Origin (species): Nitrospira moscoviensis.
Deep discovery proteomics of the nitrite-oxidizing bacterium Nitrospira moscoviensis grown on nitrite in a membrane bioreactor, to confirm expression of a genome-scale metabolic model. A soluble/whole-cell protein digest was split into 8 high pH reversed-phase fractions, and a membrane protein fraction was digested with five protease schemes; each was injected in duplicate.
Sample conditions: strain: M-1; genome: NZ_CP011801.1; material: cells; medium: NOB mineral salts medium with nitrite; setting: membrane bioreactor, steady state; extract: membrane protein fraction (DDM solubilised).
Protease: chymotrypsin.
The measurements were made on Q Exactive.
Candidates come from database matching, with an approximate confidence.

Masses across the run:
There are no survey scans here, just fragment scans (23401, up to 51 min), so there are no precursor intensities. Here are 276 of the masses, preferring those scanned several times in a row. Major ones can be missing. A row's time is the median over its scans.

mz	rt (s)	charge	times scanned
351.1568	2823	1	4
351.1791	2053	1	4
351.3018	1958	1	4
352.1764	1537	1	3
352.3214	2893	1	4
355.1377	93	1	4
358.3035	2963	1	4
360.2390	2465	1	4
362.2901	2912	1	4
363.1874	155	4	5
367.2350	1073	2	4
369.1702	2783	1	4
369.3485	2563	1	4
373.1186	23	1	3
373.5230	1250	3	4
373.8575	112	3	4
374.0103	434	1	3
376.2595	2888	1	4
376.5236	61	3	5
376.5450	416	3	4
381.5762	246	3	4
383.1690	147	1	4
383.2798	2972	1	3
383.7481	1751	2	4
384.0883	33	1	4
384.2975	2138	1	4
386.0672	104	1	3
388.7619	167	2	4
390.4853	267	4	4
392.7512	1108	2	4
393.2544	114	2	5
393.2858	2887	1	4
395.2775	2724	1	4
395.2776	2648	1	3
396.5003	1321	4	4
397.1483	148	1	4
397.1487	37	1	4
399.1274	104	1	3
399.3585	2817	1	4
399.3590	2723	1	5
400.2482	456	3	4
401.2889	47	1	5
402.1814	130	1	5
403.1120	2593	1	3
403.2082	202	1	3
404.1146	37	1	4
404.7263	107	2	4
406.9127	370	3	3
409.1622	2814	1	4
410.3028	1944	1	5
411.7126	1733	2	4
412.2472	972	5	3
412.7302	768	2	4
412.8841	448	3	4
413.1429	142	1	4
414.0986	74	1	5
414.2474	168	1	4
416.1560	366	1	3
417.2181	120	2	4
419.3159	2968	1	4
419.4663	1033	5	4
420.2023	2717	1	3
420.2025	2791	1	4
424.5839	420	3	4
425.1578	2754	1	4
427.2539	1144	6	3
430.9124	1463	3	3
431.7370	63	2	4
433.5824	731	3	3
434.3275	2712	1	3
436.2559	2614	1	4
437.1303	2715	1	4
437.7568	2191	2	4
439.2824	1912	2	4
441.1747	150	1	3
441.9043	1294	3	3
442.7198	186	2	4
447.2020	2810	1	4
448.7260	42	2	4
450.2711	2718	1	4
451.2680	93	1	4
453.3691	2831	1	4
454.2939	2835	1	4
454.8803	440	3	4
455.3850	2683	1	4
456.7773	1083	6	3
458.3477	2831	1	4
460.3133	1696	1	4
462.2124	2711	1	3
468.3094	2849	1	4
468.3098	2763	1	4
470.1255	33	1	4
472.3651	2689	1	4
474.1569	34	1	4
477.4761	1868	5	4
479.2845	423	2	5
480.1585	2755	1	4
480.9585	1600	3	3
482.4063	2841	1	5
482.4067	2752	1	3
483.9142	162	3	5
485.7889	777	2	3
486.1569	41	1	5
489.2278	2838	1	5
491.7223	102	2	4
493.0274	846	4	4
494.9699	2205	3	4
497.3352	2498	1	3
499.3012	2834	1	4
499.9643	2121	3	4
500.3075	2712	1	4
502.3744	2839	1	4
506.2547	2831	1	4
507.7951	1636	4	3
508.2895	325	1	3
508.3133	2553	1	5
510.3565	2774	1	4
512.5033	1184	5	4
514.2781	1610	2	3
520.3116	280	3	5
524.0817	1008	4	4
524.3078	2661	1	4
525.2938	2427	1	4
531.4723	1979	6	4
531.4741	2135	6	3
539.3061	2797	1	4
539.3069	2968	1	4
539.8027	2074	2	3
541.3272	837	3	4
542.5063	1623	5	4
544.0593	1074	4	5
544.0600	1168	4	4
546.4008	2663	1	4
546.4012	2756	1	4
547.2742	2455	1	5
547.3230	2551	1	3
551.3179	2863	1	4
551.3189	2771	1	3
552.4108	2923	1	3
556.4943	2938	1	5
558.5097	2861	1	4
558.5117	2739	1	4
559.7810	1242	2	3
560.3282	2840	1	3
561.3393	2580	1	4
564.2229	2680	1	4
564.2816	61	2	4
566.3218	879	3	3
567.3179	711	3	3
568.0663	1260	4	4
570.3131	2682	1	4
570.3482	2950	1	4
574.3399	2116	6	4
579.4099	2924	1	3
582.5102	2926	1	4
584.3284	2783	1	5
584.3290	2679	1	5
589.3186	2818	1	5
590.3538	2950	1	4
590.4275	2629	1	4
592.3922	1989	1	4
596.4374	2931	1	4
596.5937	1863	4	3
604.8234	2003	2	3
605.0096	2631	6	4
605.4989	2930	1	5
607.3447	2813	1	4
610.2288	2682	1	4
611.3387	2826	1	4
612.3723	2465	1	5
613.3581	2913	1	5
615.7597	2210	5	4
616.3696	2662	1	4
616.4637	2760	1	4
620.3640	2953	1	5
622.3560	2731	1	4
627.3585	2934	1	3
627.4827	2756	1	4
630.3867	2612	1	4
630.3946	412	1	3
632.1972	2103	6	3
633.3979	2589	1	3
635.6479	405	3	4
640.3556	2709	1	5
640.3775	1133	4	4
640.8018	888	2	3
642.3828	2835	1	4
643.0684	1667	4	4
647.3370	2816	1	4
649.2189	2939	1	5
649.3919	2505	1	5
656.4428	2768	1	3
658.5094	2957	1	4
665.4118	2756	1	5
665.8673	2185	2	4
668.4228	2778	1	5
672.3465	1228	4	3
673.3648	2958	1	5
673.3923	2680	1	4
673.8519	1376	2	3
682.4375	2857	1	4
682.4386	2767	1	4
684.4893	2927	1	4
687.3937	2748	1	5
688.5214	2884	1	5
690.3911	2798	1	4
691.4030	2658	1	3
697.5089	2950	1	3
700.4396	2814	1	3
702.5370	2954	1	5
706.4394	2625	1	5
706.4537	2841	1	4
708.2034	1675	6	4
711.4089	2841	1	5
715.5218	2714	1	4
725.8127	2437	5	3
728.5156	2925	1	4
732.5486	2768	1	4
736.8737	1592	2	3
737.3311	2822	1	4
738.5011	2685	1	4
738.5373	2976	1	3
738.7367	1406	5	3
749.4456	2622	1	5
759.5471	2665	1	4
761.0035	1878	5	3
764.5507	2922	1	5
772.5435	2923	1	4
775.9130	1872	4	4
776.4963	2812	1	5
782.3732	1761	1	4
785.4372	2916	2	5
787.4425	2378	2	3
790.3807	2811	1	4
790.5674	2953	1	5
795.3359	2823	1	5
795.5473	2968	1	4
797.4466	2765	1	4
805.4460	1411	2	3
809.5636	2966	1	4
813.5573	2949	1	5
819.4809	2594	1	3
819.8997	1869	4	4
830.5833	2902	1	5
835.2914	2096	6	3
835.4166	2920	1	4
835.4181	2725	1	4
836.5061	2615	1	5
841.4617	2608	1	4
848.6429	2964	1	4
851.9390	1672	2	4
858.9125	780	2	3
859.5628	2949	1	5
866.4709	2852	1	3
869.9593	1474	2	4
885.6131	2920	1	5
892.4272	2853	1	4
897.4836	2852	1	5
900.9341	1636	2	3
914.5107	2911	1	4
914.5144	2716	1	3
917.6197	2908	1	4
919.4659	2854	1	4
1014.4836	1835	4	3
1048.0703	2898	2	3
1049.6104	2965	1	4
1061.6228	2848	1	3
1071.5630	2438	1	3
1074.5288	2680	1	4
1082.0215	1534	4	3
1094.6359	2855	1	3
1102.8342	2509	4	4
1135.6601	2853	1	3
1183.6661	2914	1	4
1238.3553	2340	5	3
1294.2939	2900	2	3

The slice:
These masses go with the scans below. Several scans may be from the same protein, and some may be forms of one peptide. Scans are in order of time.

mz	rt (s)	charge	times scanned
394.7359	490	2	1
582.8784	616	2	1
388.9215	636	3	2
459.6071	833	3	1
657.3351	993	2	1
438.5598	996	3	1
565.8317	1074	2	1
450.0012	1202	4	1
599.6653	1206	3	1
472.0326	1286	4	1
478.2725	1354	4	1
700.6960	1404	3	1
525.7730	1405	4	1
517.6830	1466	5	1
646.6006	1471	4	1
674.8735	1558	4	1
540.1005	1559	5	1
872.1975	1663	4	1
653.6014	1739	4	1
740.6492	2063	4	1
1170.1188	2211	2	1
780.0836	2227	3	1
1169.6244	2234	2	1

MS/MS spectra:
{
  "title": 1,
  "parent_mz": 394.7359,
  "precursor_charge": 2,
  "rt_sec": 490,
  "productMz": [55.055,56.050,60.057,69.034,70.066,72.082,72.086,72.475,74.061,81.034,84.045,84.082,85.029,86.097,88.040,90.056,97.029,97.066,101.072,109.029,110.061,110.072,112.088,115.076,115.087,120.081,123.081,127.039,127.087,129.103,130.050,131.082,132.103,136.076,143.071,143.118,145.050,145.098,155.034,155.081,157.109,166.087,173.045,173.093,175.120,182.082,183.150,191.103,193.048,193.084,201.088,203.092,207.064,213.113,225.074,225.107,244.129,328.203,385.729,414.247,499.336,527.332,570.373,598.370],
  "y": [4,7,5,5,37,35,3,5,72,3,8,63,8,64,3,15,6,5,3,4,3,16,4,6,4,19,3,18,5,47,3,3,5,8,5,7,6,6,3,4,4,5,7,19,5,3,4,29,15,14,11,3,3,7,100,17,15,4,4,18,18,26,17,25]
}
Sequence: RVTGIATA, probability 75%
From: Large ribosomal subunit protein bL21 (rplU, A0A0K2G982), if the peptide is right
Annotation: 72.082 [immonium V] | 74.061 [immonium T] | 86.097 [immonium L/I] | 90.056 [y1] | 112.088 [immonium R-17] | 173.093 [y2-18] | 191.103 [y2] | 244.129 [y3-18] | 385.729 [p-18^2] | 414.247 [b4] | 499.336 [a5] | 527.332 [b5] | 570.373 [a6] | 598.370 [b6]

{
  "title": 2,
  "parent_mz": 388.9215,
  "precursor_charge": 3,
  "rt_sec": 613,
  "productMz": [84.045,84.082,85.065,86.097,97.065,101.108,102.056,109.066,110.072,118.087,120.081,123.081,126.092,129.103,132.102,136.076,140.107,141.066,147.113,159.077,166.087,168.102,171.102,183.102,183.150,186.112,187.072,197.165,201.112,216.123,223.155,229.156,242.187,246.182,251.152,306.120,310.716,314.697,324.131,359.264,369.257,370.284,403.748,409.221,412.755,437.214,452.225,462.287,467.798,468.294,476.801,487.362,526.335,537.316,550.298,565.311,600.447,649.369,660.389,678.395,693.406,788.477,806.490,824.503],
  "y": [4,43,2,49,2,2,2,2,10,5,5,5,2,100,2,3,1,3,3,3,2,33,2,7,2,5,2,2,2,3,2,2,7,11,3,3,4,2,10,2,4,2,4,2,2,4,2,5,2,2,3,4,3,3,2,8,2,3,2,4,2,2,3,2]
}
Sequence: LKGEHIKIKV, probability 99%
From: Putative Nitrite oxidoreductase, alpha subunit (NITMOv2_4538, A0A0K2GJY5)
Annotation: 84.045 [immonium E-18] | 84.082 [immonium K-17] | 86.097 [immonium L/I] | 101.108 [immonium K] | 102.056 [immonium E] | 110.072 [immonium H] | 118.087 [y1] | 229.156 [y2-17] | 242.187 [b2] | 246.182 [y2] | 306.120 [internal GEH-18] | 324.131 [internal GEH] | 359.264 [y3] | 369.257 [y6^2] | 370.284 [internal KIK] | 403.748 [b7^2] | 437.214 [internal GEHI] | 452.225 [internal KGEH] | 462.287 [y8^2] | 487.362 [y4] | 526.335 [y9^2] | 537.316 [a5] | 565.311 [b5] | 600.447 [y5] | 660.389 [b6-18] | 678.395 [b6] | 788.477 [b7-18] | 806.490 [b7]

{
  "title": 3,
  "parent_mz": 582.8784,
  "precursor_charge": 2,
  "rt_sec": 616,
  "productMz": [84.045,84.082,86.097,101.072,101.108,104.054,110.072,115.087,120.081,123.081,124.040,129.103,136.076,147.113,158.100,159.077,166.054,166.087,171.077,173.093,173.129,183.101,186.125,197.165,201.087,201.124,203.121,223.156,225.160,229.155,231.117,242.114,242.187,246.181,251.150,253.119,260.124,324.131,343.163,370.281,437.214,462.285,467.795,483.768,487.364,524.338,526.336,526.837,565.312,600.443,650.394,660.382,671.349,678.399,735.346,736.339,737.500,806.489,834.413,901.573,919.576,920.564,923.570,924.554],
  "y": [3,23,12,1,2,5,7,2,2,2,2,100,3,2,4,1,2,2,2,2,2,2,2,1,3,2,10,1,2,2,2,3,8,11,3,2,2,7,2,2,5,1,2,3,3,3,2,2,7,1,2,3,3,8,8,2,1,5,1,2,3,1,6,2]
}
Same neutral mass as scan 2, at another charge and at about the same time. Shared peaks include scan 2's b5, b6, b7, y2, y4, y5, y8^2 and y9^2.
Sequence: LKGEHIKIKV, probability 99%
From: Putative Nitrite oxidoreductase, alpha subunit (NITMOv2_4538, A0A0K2GJY5)
Annotation: 84.045 [immonium E-18] | 84.082 [immonium K-17] | 86.097 [immonium L/I] | 101.108 [immonium K] | 110.072 [immonium H] | 225.160 [b2-17] | 229.155 [y2-17] | 242.187 [b2] | 246.181 [y2] | 324.131 [internal GEH] | 370.281 [internal KIK] | 437.214 [internal GEHI] | 462.285 [y8^2] | 487.364 [y4] | 524.338 [b9^2] | 526.336 [y9^2] | 526.837 [y9^2 M+1] | 565.312 [b5] | 600.443 [y5] | 650.394 [a6] | 660.382 [b6-18] | 678.399 [b6] | 737.500 [y6] | 806.489 [b7] | 901.573 [b8-18] | 919.576 [b8] | 923.570 [y8]

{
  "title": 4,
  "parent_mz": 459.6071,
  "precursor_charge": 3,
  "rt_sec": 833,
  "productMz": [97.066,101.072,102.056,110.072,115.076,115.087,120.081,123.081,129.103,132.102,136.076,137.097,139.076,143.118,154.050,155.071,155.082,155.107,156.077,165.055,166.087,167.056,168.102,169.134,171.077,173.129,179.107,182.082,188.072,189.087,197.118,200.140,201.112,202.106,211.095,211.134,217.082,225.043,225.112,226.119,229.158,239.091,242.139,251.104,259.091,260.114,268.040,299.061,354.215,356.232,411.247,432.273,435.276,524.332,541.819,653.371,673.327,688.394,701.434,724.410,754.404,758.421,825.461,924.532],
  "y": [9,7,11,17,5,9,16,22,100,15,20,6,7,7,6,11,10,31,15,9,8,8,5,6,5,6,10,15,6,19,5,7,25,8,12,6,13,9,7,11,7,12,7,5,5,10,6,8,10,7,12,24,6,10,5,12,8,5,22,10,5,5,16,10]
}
Sequence: VPGAKVTAEIVRH, probability 99%
From: Large ribosomal subunit protein bL21 (rplU, A0A0K2G982)
Annotation: 102.056 [immonium E] | 110.072 [immonium H] | 156.077 [y1] | 169.134 [a2] | 411.247 [y3] | 435.276 [b5-18] | 524.332 [y4] | 653.371 [y5] | 724.410 [y6] | 825.461 [y7] | 924.532 [y8]

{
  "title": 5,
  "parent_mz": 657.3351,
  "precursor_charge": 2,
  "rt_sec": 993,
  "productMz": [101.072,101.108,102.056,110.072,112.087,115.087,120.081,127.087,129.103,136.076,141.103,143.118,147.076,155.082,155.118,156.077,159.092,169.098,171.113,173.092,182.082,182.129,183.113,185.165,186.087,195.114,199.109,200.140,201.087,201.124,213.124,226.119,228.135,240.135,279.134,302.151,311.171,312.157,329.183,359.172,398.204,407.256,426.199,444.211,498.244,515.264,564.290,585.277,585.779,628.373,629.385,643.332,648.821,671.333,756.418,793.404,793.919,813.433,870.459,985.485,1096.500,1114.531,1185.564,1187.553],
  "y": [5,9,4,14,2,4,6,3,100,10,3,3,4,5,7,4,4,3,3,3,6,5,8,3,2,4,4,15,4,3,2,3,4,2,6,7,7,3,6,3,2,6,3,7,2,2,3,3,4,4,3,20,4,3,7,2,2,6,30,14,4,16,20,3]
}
Sequence: KAEDGGIGARGPW, probability 99%
From: Putative Nitrite oxidoreductase, alpha subunit (NITMOv2_4538, A0A0K2GJY5)
Annotation: 101.108 [a1] | 102.056 [immonium E] | 112.087 [immonium R-17] | 127.087 [internal GP-28] | 143.118 [internal GI-28] | 155.082 [internal GP] | 159.092 [immonium W] | 171.113 [internal GI] | 173.092 [internal AE-28] | 182.129 [b2-18] | 183.113 [b2-17] | 200.140 [b2] | 201.087 [internal AE] | 228.135 [internal GGI] | 302.151 [y2] | 311.171 [b3-18] | 312.157 [b3-17] | 329.183 [b3] | 359.172 [y3] | 426.199 [b4-18] | 444.211 [b4] | 498.244 [y4-17] | 643.332 [y6] | 648.821 [p-17^2] | 671.333 [b7] | 756.418 [y7] | 813.433 [y8] | 870.459 [y9] | 985.485 [y10] | 1114.531 [y11] | 1185.564 [y12]

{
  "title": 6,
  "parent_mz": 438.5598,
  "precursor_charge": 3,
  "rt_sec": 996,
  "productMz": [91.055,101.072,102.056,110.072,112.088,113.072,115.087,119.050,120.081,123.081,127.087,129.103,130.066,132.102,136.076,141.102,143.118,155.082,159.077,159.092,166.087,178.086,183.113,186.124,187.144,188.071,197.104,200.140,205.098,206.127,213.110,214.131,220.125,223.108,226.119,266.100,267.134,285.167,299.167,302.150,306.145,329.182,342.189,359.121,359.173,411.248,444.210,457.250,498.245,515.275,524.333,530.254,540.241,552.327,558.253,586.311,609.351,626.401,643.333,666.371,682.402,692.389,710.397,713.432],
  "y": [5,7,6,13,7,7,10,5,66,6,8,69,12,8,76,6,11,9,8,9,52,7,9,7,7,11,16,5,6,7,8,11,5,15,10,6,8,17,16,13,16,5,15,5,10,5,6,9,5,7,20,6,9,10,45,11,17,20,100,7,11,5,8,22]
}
Same neutral mass as scan 5, in a different charge state and at about the same time. Shared peaks include scan 5's b2, b3, b4, y2, y3 and y6.
Sequence: KAEDGGIGARGPW, probability 99%
From: Putative Nitrite oxidoreductase, alpha subunit (NITMOv2_4538, A0A0K2GJY5)
Annotation: 102.056 [immonium E] | 112.088 [immonium R-17] | 159.092 [immonium W] | 183.113 [b2-17] | 200.140 [b2] | 205.098 [y1] | 285.167 [internal GAR] | 302.150 [y2] | 329.182 [b3] | 342.189 [internal GARG] | 359.121 [internal EDGG] | 359.173 [y3] | 444.210 [b4] | 498.245 [y4-17] | 515.275 [y4] | 540.241 [b6-18] | 558.253 [b6] | 586.311 [y5] | 643.333 [y6]

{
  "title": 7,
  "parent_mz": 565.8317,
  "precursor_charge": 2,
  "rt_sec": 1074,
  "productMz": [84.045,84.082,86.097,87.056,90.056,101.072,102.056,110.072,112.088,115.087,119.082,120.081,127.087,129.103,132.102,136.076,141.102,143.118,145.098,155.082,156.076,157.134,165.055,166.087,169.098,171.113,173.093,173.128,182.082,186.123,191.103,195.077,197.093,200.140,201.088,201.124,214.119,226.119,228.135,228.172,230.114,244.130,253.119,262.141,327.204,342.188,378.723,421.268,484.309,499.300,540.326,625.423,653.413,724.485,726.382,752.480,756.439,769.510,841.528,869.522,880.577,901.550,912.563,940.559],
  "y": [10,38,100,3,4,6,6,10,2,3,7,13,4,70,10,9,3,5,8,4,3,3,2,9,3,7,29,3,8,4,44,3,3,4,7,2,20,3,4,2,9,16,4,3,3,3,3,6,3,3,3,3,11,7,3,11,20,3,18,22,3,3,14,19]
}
Sequence: TQLRVTGIATA, probability 99%
From: Large ribosomal subunit protein bL21 (rplU, A0A0K2G982)
Annotation: 84.045 [immonium Q-17] | 86.097 [immonium L/I] | 90.056 [y1] | 101.072 [immonium Q] | 112.088 [immonium R-17] | 143.118 [internal GI-28] | 171.113 [internal GI] | 173.093 [y2-18] | 173.128 [internal VT-28] | 191.103 [y2] | 201.124 [internal VT] | 230.114 [b2] | 244.130 [y3-18] | 262.141 [y3] | 378.723 [b7^2] | 499.300 [b4] | 756.439 [b7] | 841.528 [a8] | 869.522 [b8] | 901.550 [y9] | 912.563 [a9] | 940.559 [b9]

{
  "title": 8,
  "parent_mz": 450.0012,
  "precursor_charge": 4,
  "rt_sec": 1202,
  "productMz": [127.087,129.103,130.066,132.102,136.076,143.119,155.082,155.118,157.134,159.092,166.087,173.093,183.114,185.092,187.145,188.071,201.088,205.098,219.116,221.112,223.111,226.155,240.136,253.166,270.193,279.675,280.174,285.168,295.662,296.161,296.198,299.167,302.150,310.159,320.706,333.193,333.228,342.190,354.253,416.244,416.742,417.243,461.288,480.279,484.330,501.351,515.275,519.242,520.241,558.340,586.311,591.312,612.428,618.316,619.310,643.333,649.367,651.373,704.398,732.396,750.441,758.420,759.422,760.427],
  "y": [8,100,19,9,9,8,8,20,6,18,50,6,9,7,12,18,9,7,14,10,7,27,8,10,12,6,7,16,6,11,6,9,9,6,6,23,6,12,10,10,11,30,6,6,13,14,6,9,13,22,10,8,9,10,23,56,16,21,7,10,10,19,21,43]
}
Compared with scan 6, this peptide measures about 483.32 Da heavier. Shared peaks include scan 6's y1, y2, y4, y5 and y6.
Sequence: IRITKAEDGGIGARGPW, probability 99%
From: Putative Nitrite oxidoreductase, alpha subunit (NITMOv2_4538, A0A0K2GJY5)
Annotation: 127.087 [b2-17^2] | 159.092 [immonium W] | 205.098 [y1] | 253.166 [b2-17] | 270.193 [b2] | 302.150 [y2] | 333.228 [b6-18^2] | 480.279 [b14^3] | 484.330 [b4] | 515.275 [y4] | 586.311 [y5] | 612.428 [b5] | 643.333 [y6]

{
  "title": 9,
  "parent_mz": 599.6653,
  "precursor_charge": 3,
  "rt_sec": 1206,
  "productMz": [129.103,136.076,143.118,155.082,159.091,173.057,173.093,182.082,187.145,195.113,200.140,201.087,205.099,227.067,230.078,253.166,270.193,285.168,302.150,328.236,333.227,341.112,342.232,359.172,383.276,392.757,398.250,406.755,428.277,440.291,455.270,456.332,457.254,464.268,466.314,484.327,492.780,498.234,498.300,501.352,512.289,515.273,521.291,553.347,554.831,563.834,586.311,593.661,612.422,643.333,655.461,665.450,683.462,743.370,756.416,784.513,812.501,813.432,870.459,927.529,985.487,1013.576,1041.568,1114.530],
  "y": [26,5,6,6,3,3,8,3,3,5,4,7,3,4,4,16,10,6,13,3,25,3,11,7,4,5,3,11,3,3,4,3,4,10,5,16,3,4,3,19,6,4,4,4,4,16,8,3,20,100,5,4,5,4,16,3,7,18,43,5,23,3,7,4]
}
Same neutral mass as scan 8, in a different charge state and at about the same time. The peaks in common include that scan's b2, b4, b5, y1, y2, y4, y5 and y6.
Sequence: IRITKAEDGGIGARGPW, probability 99%
From: Putative Nitrite oxidoreductase, alpha subunit (NITMOv2_4538, A0A0K2GJY5)
Annotation: 155.082 [internal GP] | 159.091 [immonium W] | 173.057 [internal DG] | 173.093 [internal AE-28] | 200.140 [internal KA] | 201.087 [internal AE] | 205.099 [y1] | 230.078 [internal DGG] | 253.166 [b2-17] | 270.193 [b2] | 285.168 [internal GAR] | 302.150 [y2] | 333.227 [b6-18^2] | 342.232 [b6^2] | 359.172 [y3] | 383.276 [b3] | 398.250 [internal IGAR] | 406.755 [b7^2] | 456.332 [a4] | 464.268 [b8^2] | 466.314 [b4-18] | 484.327 [b4] | 492.780 [b9^2] | 512.289 [b10-18^2] | 515.273 [y4] | 521.291 [b10^2] | 586.311 [y5] | 593.661 [p-18^3] | 612.422 [b5] | 643.333 [y6] | 655.461 [a6] | 665.450 [b6-18] | 683.462 [b6] | 756.416 [y7] | 812.501 [b7] | 813.432 [y8] | 870.459 [y9] | 927.529 [b8] | 985.487 [y10] | 1013.576 [a10] | 1041.568 [b10] | 1114.530 [y11]

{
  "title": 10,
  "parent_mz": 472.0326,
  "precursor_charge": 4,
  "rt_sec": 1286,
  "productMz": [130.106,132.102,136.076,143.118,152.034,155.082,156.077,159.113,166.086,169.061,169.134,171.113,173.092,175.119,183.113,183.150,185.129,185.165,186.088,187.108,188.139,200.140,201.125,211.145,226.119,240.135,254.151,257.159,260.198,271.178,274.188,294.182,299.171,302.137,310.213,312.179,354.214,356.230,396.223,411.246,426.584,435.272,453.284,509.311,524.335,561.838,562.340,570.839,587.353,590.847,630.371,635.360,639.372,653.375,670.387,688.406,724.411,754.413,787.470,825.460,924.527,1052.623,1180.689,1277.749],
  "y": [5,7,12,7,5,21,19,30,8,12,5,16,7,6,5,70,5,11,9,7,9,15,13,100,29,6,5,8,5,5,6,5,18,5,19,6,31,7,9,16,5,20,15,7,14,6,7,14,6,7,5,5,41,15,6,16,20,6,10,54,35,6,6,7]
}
Compared with scan 4, the neutral mass is about 508.30 Da heavier. The peaks in common include scan 4's y1, y3, y4, y5, y6, y7 and y8.
Sequence: IGQPLVPGAKVTAEIVRH, probability 99%
From: Large ribosomal subunit protein bL21 (rplU, A0A0K2G982)
Annotation: 143.118 [a2] | 156.077 [y1] | 171.113 [b2] | 226.119 [internal PGA] | 254.151 [internal VPG] | 257.159 [internal GAK] | 271.178 [a3] | 299.171 [b3] | 302.137 [internal TAE] | 310.213 [internal PLV] | 312.179 [y2] | 354.214 [internal PGAK] | 356.230 [internal GAKV] | 396.223 [b4] | 411.246 [y3] | 426.584 [y12^3] | 453.284 [internal PGAKV] | 509.311 [b5] | 524.335 [y4] | 562.340 [y10^2] | 590.847 [y11^2] | 630.371 [y12-18^2] | 635.360 [y5-18] | 639.372 [y12^2] | 653.375 [y5] | 688.406 [b7-17] | 724.411 [y6] | 787.470 [b16^2] | 825.460 [y7] | 924.527 [y8] | 1052.623 [y9] | 1180.689 [y11] | 1277.749 [y12]

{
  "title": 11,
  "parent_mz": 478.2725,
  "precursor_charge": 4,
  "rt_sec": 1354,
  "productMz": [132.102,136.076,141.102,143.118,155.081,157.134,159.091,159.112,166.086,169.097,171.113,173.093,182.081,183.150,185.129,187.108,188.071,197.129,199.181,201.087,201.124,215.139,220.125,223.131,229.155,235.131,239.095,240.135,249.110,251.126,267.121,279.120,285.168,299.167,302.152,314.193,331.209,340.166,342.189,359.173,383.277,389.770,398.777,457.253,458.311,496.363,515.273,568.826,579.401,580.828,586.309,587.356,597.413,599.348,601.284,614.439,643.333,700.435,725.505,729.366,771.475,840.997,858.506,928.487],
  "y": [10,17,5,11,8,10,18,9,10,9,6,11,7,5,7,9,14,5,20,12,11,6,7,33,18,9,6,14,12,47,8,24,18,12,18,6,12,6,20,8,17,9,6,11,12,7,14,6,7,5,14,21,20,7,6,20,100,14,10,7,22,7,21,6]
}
Compared with scan 8, this peptide measures about 113.09 Da heavier. Recurring here: that scan's y2, y4, y5 and y6. Shifted by that mass: that scan's b2 to 383.277 (b3 here), b4 to 597.413 (b5 here), b5 to 725.505 (b6 here).
Sequence: LIRITKAEDGGIGARGPW, probability 99%
From: Putative Nitrite oxidoreductase, alpha subunit (NITMOv2_4538, A0A0K2GJY5)
Annotation: 159.091 [immonium W] | 199.181 [a2] | 285.168 [internal GAR] | 302.152 [y2] | 342.189 [internal GARG] | 359.173 [y3] | 383.277 [b3] | 389.770 [b7-18^2] | 398.777 [b7^2] | 496.363 [b4] | 515.273 [y4] | 568.826 [b11-18^2] | 579.401 [b5-18] | 586.309 [y5] | 597.413 [b5] | 643.333 [y6] | 725.505 [b6]

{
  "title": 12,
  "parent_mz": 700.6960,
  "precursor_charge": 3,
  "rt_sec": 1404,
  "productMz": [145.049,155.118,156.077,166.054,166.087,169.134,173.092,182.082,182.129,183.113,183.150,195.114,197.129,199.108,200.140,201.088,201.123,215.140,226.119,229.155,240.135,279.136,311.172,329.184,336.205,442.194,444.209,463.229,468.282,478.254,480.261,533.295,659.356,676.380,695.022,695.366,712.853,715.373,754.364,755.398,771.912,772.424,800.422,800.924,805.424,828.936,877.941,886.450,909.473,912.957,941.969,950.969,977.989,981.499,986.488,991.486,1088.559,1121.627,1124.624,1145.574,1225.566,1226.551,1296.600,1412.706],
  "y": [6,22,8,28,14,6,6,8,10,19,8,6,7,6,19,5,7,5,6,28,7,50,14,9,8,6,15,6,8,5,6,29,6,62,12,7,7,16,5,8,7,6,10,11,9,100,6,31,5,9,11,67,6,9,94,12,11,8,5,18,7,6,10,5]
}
Against scan 6, this peptide measures about 786.41 Da heavier. Recurring here: scan 6's b2, b3 and b4. Moved by the same mass: that scan's y2 to 1088.559 (y9 here), y3 to 1145.574 (y10 here).
Sequence: KAEDGGIGARGPWEPVRTGF, probability 99%
From: Putative Nitrite oxidoreductase, alpha subunit (NITMOv2_4538, A0A0K2GJY5)
Annotation: 166.087 [y1] | 169.134 [internal PV-28] | 173.092 [internal AE-28] | 182.129 [b2-18] | 183.113 [b2-17] | 197.129 [internal PV] | 200.140 [b2] | 201.088 [internal AE] | 311.172 [b3-18] | 329.184 [b3] | 444.209 [b4] | 463.229 [y4-17] | 478.254 [b10^2] | 480.261 [y4] | 659.356 [y6-17] | 676.380 [y6] | 695.022 [p-17^3] | 712.853 [b14^2] | 715.373 [y13^2] | 771.912 [y14^2] | 800.422 [y15^2] | 800.924 [y15^2 M+1] | 805.424 [y7] | 828.936 [y16^2] | 877.941 [y17-17^2] | 886.450 [y17^2] | 941.969 [y18-18^2] | 950.969 [y18^2] | 977.989 [y19-17^2] | 986.488 [y19^2] | 1088.559 [y9] | 1145.574 [y10] | 1412.706 [y13-17]

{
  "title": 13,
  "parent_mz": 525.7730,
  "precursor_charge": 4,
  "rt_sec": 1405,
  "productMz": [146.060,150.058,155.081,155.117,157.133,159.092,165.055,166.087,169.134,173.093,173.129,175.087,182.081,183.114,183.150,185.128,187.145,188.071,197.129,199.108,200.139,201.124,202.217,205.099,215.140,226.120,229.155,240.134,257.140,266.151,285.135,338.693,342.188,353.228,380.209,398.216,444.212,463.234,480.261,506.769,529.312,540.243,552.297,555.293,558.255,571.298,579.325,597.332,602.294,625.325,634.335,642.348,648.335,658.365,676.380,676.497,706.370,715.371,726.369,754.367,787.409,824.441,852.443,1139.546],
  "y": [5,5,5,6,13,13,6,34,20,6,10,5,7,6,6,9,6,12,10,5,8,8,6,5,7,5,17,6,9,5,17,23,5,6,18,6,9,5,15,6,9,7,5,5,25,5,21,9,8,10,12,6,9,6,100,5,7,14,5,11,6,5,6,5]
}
The same neutral mass as scan 12, in a different charge state and at about the same time. The peaks in common include scan 12's b2, b4, y1, y4, y6 and y13^2.
Sequence: KAEDGGIGARGPWEPVRTGF, probability 99%
From: Putative Nitrite oxidoreductase, alpha subunit (NITMOv2_4538, A0A0K2GJY5)
Annotation: 155.081 [internal GP] | 159.092 [immonium W] | 166.087 [y1] | 169.134 [internal PV-28] | 183.114 [b2-17] | 197.129 [internal PV] | 200.139 [b2] | 205.099 [y2-18] | 338.693 [y6^2] | 342.188 [internal GARG] | 353.228 [internal PVR] | 444.212 [b4] | 463.234 [y4-17] | 480.261 [y4] | 506.769 [b11^2] | 540.243 [b6-18] | 555.293 [b12^2] | 558.255 [b6] | 579.325 [y5] | 642.348 [y11-18^2] | 648.335 [b13^2] | 658.365 [y6-18] | 676.380 [y6] | 706.370 [y13-18^2] | 715.371 [y13^2] | 787.409 [y7-18]

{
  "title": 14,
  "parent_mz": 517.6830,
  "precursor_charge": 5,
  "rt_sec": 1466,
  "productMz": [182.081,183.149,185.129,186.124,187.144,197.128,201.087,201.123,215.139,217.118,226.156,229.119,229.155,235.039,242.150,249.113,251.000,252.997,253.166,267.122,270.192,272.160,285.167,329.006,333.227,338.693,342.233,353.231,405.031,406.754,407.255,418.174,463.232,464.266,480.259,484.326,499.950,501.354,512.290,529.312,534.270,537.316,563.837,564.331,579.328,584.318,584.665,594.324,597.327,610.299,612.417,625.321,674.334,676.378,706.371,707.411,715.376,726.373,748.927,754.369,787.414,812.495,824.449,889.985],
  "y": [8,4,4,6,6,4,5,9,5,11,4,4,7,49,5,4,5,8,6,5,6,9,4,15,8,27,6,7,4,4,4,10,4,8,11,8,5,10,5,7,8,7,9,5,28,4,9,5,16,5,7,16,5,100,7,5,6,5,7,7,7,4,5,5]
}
Sequence: IRITKAEDGGIGARGPWEPVRTGF selected as M+1, probability 90%
From: Putative Nitrite oxidoreductase, alpha subunit (NITMOv2_4538, A0A0K2GJY5)
Annotation: 187.144 [internal IT-28] | 197.128 [internal PV] | 201.087 [internal AE] | 215.139 [internal IT] | 242.150 [internal IGA] | 253.166 [b2-17] | 270.192 [b2] | 285.167 [internal GAR] | 333.227 [b6-18^2] | 338.693 [y6^2] | 342.233 [b6^2] | 353.231 [internal PVR] | 406.754 [b7^2] | 407.255 [b7^2 M+1] | 463.232 [y4-17] | 464.266 [b8^2] | 480.259 [y4] | 484.326 [b4] | 512.290 [b10-18^2] | 579.328 [y5] | 597.327 [b12-18^2] | 612.417 [b5] | 676.378 [y6] | 706.371 [y13-18^2] | 715.376 [y13^2] | 787.414 [y7-18] | 812.495 [b7] | 889.985 [b17^2]

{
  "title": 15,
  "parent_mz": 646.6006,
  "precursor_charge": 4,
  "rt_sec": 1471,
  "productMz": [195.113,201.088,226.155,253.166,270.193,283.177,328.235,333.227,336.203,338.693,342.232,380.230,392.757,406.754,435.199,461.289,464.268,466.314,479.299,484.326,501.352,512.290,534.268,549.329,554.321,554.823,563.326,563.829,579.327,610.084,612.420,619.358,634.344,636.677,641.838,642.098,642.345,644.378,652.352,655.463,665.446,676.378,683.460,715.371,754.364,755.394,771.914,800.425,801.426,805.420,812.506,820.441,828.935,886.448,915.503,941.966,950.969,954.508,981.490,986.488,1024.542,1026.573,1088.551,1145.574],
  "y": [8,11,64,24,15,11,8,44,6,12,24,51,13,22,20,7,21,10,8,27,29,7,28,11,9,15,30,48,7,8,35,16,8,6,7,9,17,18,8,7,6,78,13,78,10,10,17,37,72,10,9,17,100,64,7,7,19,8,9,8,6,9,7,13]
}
Against scan 12, the neutral mass is about 483.31 Da heavier. Shared peaks include that scan's y10, y13^2, y14^2, y15^2, y16^2, y17^2, y18^2 and y19^2. Moved by the same mass, divided by the ion's charge: that scan's b2 to 683.460 (b6 here), b3 to 812.506 (b7 here), b14^2 to 954.508 (b18^2 here).
Sequence: IRITKAEDGGIGARGPWEPVRTGF, probability 99%
From: Putative Nitrite oxidoreductase, alpha subunit (NITMOv2_4538, A0A0K2GJY5)
Annotation: 201.088 [internal AE] | 253.166 [b2-17] | 270.193 [b2] | 333.227 [b6-18^2] | 338.693 [y6^2] | 342.232 [b6^2] | 406.754 [b7^2] | 464.268 [b8^2] | 466.314 [b4-18] | 484.326 [b4] | 579.327 [y5] | 612.420 [b5] | 636.677 [b18^3] | 642.098 [p-18^4] | 642.345 [p-17^4] | 655.463 [a6] | 665.446 [b6-18] | 676.378 [y6] | 683.460 [b6] | 715.371 [y13^2] | 771.914 [y14^2] | 800.425 [y15^2] | 805.420 [y7] | 812.506 [b7] | 828.935 [y16^2] | 886.448 [y17^2] | 941.966 [y18-18^2] | 950.969 [y18^2] | 954.508 [b18^2] | 986.488 [y19^2] | 1024.542 [b10-17] | 1088.551 [y9] | 1145.574 [y10]
Another precursor seems to contribute: RYDVIPGPKVF/2 at m/z 645.86, with 435.199 [b3] | 534.268 [b4] | 644.378 [y6] | 801.426 [b7] | 1026.573 [b9]

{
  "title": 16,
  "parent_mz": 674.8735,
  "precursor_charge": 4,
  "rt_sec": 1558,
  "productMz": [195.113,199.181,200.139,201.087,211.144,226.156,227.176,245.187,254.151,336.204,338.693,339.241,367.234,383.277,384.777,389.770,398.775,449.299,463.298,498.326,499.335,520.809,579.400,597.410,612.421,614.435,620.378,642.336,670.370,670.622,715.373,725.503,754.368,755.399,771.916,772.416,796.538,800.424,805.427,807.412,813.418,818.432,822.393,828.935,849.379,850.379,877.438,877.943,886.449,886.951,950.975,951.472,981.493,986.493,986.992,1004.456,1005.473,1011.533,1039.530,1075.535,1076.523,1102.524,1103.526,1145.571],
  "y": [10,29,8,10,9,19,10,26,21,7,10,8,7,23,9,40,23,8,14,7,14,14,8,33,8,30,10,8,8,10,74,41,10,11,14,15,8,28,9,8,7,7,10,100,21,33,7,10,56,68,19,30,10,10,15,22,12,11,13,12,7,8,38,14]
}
Compared with scan 15, this peptide measures about 113.09 Da heavier. Shared peaks include that scan's y10, y13^2, y14^2, y15^2, y16^2, y17^2, y18^2 and y19^2. Moved by the same mass, divided by the ion's charge: scan 15's b2 to 383.277 (b3 here), b4 to 597.410 (b5 here), b5 to 725.503 (b6 here), b6 to 796.538 (b7 here), b6^2 to 398.775 (b7^2 here).
Sequence: LIRITKAEDGGIGARGPWEPVRTGF, probability 99%
From: Putative Nitrite oxidoreductase, alpha subunit (NITMOv2_4538, A0A0K2GJY5)
Annotation: 199.181 [a2] | 200.139 [internal KA] | 201.087 [internal AE] | 227.176 [b2] | 338.693 [y6^2] | 383.277 [b3] | 389.770 [b7-18^2] | 398.775 [b7^2] | 463.298 [b8^2] | 499.335 [internal RITK] | 520.809 [b9^2] | 579.400 [b5-18] | 597.410 [b5] | 642.336 [y11-18^2] | 670.370 [p-18^4] | 670.622 [p-17^4] | 715.373 [y13^2] | 725.503 [b6] | 771.916 [y14^2] | 772.416 [y14^2 M+1] | 796.538 [b7] | 800.424 [y15^2] | 805.427 [y7] | 828.935 [y16^2] | 877.438 [y17-18^2] | 877.943 [y17-17^2] | 886.449 [y17^2] | 886.951 [y17^2 M+1] | 950.975 [y18^2] | 951.472 [y18^2 M+1] | 986.493 [y19^2] | 986.992 [y19^2 M+1] | 1145.571 [y10]

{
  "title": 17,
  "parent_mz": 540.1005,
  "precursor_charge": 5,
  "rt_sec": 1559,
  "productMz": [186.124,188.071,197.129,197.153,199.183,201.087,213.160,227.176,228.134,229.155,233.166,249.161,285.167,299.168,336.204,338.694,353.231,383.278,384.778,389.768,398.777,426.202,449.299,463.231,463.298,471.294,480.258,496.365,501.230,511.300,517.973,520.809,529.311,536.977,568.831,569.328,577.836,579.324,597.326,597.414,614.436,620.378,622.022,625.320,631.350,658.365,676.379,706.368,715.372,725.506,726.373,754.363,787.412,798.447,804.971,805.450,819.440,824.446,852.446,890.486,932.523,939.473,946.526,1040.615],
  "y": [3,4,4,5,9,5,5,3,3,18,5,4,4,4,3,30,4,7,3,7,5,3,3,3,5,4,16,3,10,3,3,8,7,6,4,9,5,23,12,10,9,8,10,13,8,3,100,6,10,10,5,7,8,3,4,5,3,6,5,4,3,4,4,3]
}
Same neutral mass as scan 16, at another charge and at about the same time. Shared peaks include scan 16's b3, b5, b6, b7^2, b8^2, b9^2, y6^2 and y13^2.
Sequence: LIRITKAEDGGIGARGPWEPVRTGF, probability 99%
From: Putative Nitrite oxidoreductase, alpha subunit (NITMOv2_4538, A0A0K2GJY5)
Annotation: 197.129 [internal PV] | 199.183 [a2] | 201.087 [internal AE] | 227.176 [b2] | 228.134 [internal GGI] | 285.167 [internal GAR] | 338.694 [y6^2] | 353.231 [internal PVR] | 383.278 [b3] | 389.768 [b7-18^2] | 398.777 [b7^2] | 463.231 [y4-17] | 463.298 [b8^2] | 480.258 [y4] | 496.365 [b4] | 511.300 [internal PVRTG] | 517.973 [b15^3] | 520.809 [b9^2] | 536.977 [b16^3] | 568.831 [b11-18^2] | 569.328 [b17^3] | 577.836 [b11^2] | 579.324 [y5] | 597.414 [b5] | 631.350 [b18^3] | 658.365 [y6-18] | 676.379 [y6] | 706.368 [y13-18^2] | 715.372 [y13^2] | 725.506 [b6] | 787.412 [y7-18] | 804.971 [b16^2] | 946.526 [b18^2] | 1040.615 [b9]

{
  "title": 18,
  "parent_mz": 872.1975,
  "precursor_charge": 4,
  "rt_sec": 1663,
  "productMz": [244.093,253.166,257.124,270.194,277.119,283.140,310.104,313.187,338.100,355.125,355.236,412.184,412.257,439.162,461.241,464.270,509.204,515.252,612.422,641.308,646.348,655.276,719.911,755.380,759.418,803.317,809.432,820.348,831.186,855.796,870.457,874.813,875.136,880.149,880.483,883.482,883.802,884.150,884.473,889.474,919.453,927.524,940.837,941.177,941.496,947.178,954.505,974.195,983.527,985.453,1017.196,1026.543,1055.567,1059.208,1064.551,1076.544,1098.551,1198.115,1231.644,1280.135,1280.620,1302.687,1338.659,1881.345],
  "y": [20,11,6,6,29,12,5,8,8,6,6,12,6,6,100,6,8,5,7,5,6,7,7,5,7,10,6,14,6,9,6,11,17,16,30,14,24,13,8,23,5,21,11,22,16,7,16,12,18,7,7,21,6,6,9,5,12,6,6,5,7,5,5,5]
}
Compared with scan 15, the neutral mass is about 902.39 Da heavier. Shared peaks include scan 15's b2, b5, b8^2 and b18^2. Shifted by that mass, divided by the ion's charge: scan 15's y16^2 to 1280.135 (y24^2 here).
Sequence: IRITKAEDGGIGARGPWEPVRTGFTPGQENEF, probability 90%
From: Putative Nitrite oxidoreductase, alpha subunit (NITMOv2_4538, A0A0K2GJY5)
Annotation: 253.166 [b2-17] | 270.194 [b2] | 277.119 [y2-18] | 283.140 [internal PGQ] | 412.184 [internal PGQE] | 464.270 [b8^2] | 612.422 [b5] | 719.911 [b14^2] | 803.317 [y7-17] | 820.348 [y7] | 855.796 [b24^3] | 889.474 [b25^3] | 927.524 [b8] | 940.837 [b27^3] | 941.177 [b27^3 M+1] | 954.505 [b18^2] | 983.527 [b28^3] | 1026.543 [b29^3] | 1064.551 [b30^3] | 1280.135 [y24^2]

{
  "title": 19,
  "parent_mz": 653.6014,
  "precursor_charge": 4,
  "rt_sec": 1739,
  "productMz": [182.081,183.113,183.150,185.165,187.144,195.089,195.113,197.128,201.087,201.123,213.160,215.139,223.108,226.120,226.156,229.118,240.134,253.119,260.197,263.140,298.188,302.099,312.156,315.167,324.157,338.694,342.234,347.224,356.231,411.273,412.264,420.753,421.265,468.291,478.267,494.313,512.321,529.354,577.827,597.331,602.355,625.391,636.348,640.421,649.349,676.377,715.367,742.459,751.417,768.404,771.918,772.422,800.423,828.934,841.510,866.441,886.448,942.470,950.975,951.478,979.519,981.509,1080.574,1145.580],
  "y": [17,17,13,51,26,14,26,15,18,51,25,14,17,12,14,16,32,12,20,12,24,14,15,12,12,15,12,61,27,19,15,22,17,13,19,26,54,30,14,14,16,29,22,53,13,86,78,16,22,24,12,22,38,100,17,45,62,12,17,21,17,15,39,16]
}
Relative to scan 15, the neutral mass is about 28.00 Da heavier. Shared peaks include that scan's y6^2, y10, y13^2, y14^2, y15^2, y16^2, y17^2 and y18^2. Moved by the same mass, divided by the ion's charge: scan 15's b2 to 298.188, b4 to 512.321, b5 to 640.421, b6^2 to 356.231, b7^2 to 420.753.
Sequence: [+27.9949]-IRITKAEDGGIGARGPWEPVRTGF, probability 85%
From: Putative Nitrite oxidoreductase, alpha subunit (NITMOv2_4538, A0A0K2GJY5)
Annotation: 187.144 [internal IT-28] | 197.128 [internal PV] | 201.087 [internal AE] | 215.139 [internal IT] | 223.108 [y2] | 298.188 [b2] | 302.099 [internal EDG] | 324.157 [y3] | 338.694 [y6^2] | 347.224 [b6-18^2] | 356.231 [b6^2] | 411.273 [b3] | 420.753 [b7^2] | 478.267 [b8^2] | 494.313 [b4-18] | 512.321 [b4] | 640.421 [b5] | 649.349 [p-17^4] | 676.377 [y6] | 715.367 [y13^2] | 771.918 [y14^2] | 772.422 [y14^2 M+1] | 800.423 [y15^2] | 828.934 [y16^2] | 886.448 [y17^2] | 942.470 [y18-17^2] | 950.975 [y18^2] | 951.478 [y18^2 M+1] | 1145.580 [y10]

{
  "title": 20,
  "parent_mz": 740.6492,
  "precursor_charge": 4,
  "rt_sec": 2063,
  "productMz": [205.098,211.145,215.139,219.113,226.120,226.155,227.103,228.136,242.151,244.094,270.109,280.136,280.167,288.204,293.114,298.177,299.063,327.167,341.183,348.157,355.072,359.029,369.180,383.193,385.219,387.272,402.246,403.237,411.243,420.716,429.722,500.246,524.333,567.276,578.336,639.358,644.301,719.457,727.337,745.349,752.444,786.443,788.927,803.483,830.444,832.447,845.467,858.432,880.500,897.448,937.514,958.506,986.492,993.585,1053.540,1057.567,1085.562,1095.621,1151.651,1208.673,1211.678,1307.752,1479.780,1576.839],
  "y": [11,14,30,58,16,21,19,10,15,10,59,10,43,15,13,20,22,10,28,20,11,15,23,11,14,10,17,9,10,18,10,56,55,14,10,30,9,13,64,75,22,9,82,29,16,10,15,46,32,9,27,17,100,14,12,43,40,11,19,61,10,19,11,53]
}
Sequence: RVEN[+0.9840]GSTIQVPSLPGDVGGTIQLDHVRL selected as M+1, probability 90%
From: Large ribosomal subunit protein bL21 (rplU, A0A0K2G982)
Annotation: 211.145 [internal LP] | 215.139 [internal TI] | 228.136 [internal QV] | 242.151 [internal IQ] | 270.109 [internal PGD] | 280.167 [internal PSL-18] | 288.204 [y2] | 298.177 [internal PSL] | 369.180 [internal PGDV] | 383.193 [internal LPGD] | 385.219 [b3] | 387.272 [y3] | 420.716 [b8-18^2] | 429.722 [b8^2] | 500.246 [b4] | 524.333 [y4] | 567.276 [internal PSLPGD] | 639.358 [y5] | 644.301 [b6] | 727.337 [b7-18] | 745.349 [b7] | 752.444 [y6] | 788.927 [y15^2] | 845.467 [y16^2] | 858.432 [b8] | 880.500 [y7] | 937.514 [y18^2] | 986.492 [b9] | 993.585 [y8] | 1057.567 [a10] | 1085.562 [b10] | 1151.651 [y10] | 1208.673 [y11] | 1307.752 [y12] | 1479.780 [b14] | 1576.839 [y15]

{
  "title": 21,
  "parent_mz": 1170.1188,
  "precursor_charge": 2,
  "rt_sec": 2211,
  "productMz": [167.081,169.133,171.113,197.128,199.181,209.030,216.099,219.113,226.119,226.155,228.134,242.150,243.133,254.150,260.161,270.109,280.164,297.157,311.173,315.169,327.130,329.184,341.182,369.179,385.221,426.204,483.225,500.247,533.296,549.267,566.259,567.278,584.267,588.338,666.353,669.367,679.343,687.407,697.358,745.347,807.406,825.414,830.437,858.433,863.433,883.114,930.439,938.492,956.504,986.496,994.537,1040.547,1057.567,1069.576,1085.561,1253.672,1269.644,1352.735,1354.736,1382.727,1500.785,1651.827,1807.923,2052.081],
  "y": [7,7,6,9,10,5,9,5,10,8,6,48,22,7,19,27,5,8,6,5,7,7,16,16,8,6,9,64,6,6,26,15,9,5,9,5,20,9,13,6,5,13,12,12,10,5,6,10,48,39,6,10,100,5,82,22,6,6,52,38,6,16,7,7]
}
Sequence: RVEN[+0.9840]GSTIQVPSLPGDVGGTIQL selected as M+1, probability 90%
From: Large ribosomal subunit protein bL21 (rplU, A0A0K2G982)
Annotation: 169.133 [internal VP-28] | 197.128 [internal VP] | 216.099 [internal GGT] | 228.134 [internal QV] | 242.150 [y2-18] | 243.133 [y2-17] | 260.161 [y2] | 270.109 [internal PGD] | 315.169 [internal VGGT] | 329.184 [internal GGTI] | 369.179 [internal PGDV] | 385.221 [b3] | 483.225 [b4-17] | 500.247 [b4] | 567.278 [internal PSLPGD] | 588.338 [y6] | 687.407 [y7] | 745.347 [b7] | 830.437 [a8] | 858.433 [b8] | 938.492 [y10-18] | 956.504 [y10] | 986.496 [b9] | 1057.567 [a10] | 1069.576 [y11] | 1085.561 [b10] | 1253.672 [y13] | 1269.644 [b12] | 1352.735 [y14] | 1354.736 [a13] | 1382.727 [b13] | 1651.827 [b16] | 1807.923 [b18]

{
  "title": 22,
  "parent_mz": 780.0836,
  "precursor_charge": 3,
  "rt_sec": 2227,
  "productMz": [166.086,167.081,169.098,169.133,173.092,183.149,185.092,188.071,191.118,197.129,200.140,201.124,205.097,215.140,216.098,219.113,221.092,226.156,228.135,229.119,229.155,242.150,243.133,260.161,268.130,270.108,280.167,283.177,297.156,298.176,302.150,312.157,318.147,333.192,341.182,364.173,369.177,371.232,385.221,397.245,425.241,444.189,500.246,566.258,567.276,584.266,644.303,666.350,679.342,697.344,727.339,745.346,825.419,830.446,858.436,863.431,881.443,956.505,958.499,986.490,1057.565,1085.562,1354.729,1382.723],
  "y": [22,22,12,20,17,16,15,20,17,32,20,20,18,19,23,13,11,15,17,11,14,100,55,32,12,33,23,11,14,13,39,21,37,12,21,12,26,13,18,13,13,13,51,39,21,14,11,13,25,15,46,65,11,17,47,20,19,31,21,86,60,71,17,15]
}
Sequence: RVEN[+0.9840]GSTIQVPSLPGDVGGTIQL, probability 90%
From: Large ribosomal subunit protein bL21 (rplU, A0A0K2G982)
Annotation: 216.098 [internal GGT] | 242.150 [y2-18] | 243.133 [y2-17] | 260.161 [y2] | 270.108 [internal PGD] | 280.167 [internal PSL-18] | 298.176 [internal PSL] | 364.173 [b7-18^2] | 369.177 [internal PGDV] | 385.221 [b3] | 397.245 [internal VPSL] | 500.246 [b4] | 567.276 [internal PSLPGD] | 644.303 [b6] | 727.339 [b7-18] | 745.346 [b7] | 858.436 [b8] | 956.505 [y10] | 958.499 [a9] | 986.490 [b9] | 1057.565 [a10] | 1085.562 [b10] | 1354.729 [a13] | 1382.723 [b13]

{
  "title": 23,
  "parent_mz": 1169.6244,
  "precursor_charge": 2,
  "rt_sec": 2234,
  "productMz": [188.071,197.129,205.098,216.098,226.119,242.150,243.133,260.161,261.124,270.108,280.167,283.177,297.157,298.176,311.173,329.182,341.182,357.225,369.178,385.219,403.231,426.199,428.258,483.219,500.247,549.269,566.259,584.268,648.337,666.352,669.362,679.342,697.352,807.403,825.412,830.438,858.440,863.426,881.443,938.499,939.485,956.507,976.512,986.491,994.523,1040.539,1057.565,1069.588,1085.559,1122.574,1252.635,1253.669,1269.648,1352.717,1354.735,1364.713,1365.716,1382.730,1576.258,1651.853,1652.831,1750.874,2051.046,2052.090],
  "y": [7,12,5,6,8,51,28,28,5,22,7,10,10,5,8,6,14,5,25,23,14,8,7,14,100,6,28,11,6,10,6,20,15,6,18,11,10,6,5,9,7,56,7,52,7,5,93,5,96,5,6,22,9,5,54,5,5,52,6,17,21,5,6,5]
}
The same neutral mass as scan 22, in a different charge state and at about the same time. Recurring here: scan 22's b3, b4, b8, b9, b10, b13, y2 and y10.
Sequence: RVEN[+0.9840]GSTIQVPSLPGDVGGTIQL, probability 90%
From: Large ribosomal subunit protein bL21 (rplU, A0A0K2G982)
Annotation: 197.129 [internal VP] | 216.098 [internal GGT] | 242.150 [y2-18] | 243.133 [y2-17] | 260.161 [y2] | 270.108 [internal PGD] | 280.167 [internal PSL-18] | 298.176 [internal PSL] | 329.182 [internal GGTI] | 357.225 [a3] | 369.178 [internal PGDV] | 385.219 [b3] | 426.199 [internal PGDVG] | 483.219 [b4-17] | 500.247 [b4] | 830.438 [a8] | 858.440 [b8] | 938.499 [y10-18] | 939.485 [y10-17] | 956.507 [y10] | 986.491 [b9] | 1057.565 [a10] | 1069.588 [y11] | 1085.559 [b10] | 1252.635 [b12-17] | 1253.669 [y13] | 1269.648 [b12] | 1354.735 [a13] | 1364.713 [b13-18] | 1365.716 [b13-17] | 1382.730 [b13] | 1651.853 [b16]

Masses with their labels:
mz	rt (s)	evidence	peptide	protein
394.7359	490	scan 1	RVTGIATA (uncertain)	rplU, if the peptide is right
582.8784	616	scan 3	LKGEHIKIKV	Putative Nitrite oxidoreductase, alpha subunit (A0A0K2GJY5)
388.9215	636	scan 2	LKGEHIKIKV	Putative Nitrite oxidoreductase, alpha subunit (A0A0K2GJY5)
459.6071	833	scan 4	VPGAKVTAEIVRH	rplU
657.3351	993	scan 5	KAEDGGIGARGPW	Putative Nitrite oxidoreductase, alpha subunit (A0A0K2GJY5)
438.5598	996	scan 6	KAEDGGIGARGPW	Putative Nitrite oxidoreductase, alpha subunit (A0A0K2GJY5)
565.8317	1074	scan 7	TQLRVTGIATA	rplU
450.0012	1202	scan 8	IRITKAEDGGIGARGPW	Putative Nitrite oxidoreductase, alpha subunit (A0A0K2GJY5)
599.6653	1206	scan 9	IRITKAEDGGIGARGPW	Putative Nitrite oxidoreductase, alpha subunit (A0A0K2GJY5)
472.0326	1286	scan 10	IGQPLVPGAKVTAEIVRH	rplU
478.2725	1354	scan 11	LIRITKAEDGGIGARGPW	Putative Nitrite oxidoreductase, alpha subunit (A0A0K2GJY5)
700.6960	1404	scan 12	KAEDGGIGARGPWEPVRTGF	Putative Nitrite oxidoreductase, alpha subunit (A0A0K2GJY5)
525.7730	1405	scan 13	KAEDGGIGARGPWEPVRTGF	Putative Nitrite oxidoreductase, alpha subunit (A0A0K2GJY5)
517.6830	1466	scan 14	IRITKAEDGGIGARGPWEPVRTGF selected as M+1	Putative Nitrite oxidoreductase, alpha subunit (A0A0K2GJY5)
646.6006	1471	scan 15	IRITKAEDGGIGARGPWEPVRTGF	Putative Nitrite oxidoreductase, alpha subunit (A0A0K2GJY5)
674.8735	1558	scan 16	LIRITKAEDGGIGARGPWEPVRTGF	Putative Nitrite oxidoreductase, alpha subunit (A0A0K2GJY5)
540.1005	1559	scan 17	LIRITKAEDGGIGARGPWEPVRTGF	Putative Nitrite oxidoreductase, alpha subunit (A0A0K2GJY5)
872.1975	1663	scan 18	IRITKAEDGGIGARGPWEPVRTGFTPGQENEF	Putative Nitrite oxidoreductase, alpha subunit (A0A0K2GJY5)
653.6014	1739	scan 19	[+27.9949]-IRITKAEDGGIGARGPWEPVRTGF	Putative Nitrite oxidoreductase, alpha subunit (A0A0K2GJY5)
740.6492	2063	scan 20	RVEN[+0.9840]GSTIQVPSLPGDVGGTIQLDHVRL selected as M+1	rplU
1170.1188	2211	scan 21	RVEN[+0.9840]GSTIQVPSLPGDVGGTIQL selected as M+1	rplU
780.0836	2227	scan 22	RVEN[+0.9840]GSTIQVPSLPGDVGGTIQL	rplU
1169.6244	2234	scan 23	RVEN[+0.9840]GSTIQVPSLPGDVGGTIQL	rplU

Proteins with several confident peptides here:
- Scans 2, 3, 5, 6, 8, 9, 11, 12, 13, 14, 15, 16, 17, 18 and 19: 8 peptides of Putative Nitrite oxidoreductase, alpha subunit (NITMOv2_4538, A0A0K2GJY5). These scans cover residues 1099-1131 and 1136-1145 of its 1145 residues.
- Scans 4, 7, 10, 20, 21, 22 and 23: 5 peptides of Large ribosomal subunit protein bL21 (rplU, A0A0K2G982). These scans cover residues 13-40, 49-66 and 94-104 of its 104 residues. Scan 1 may belong here too.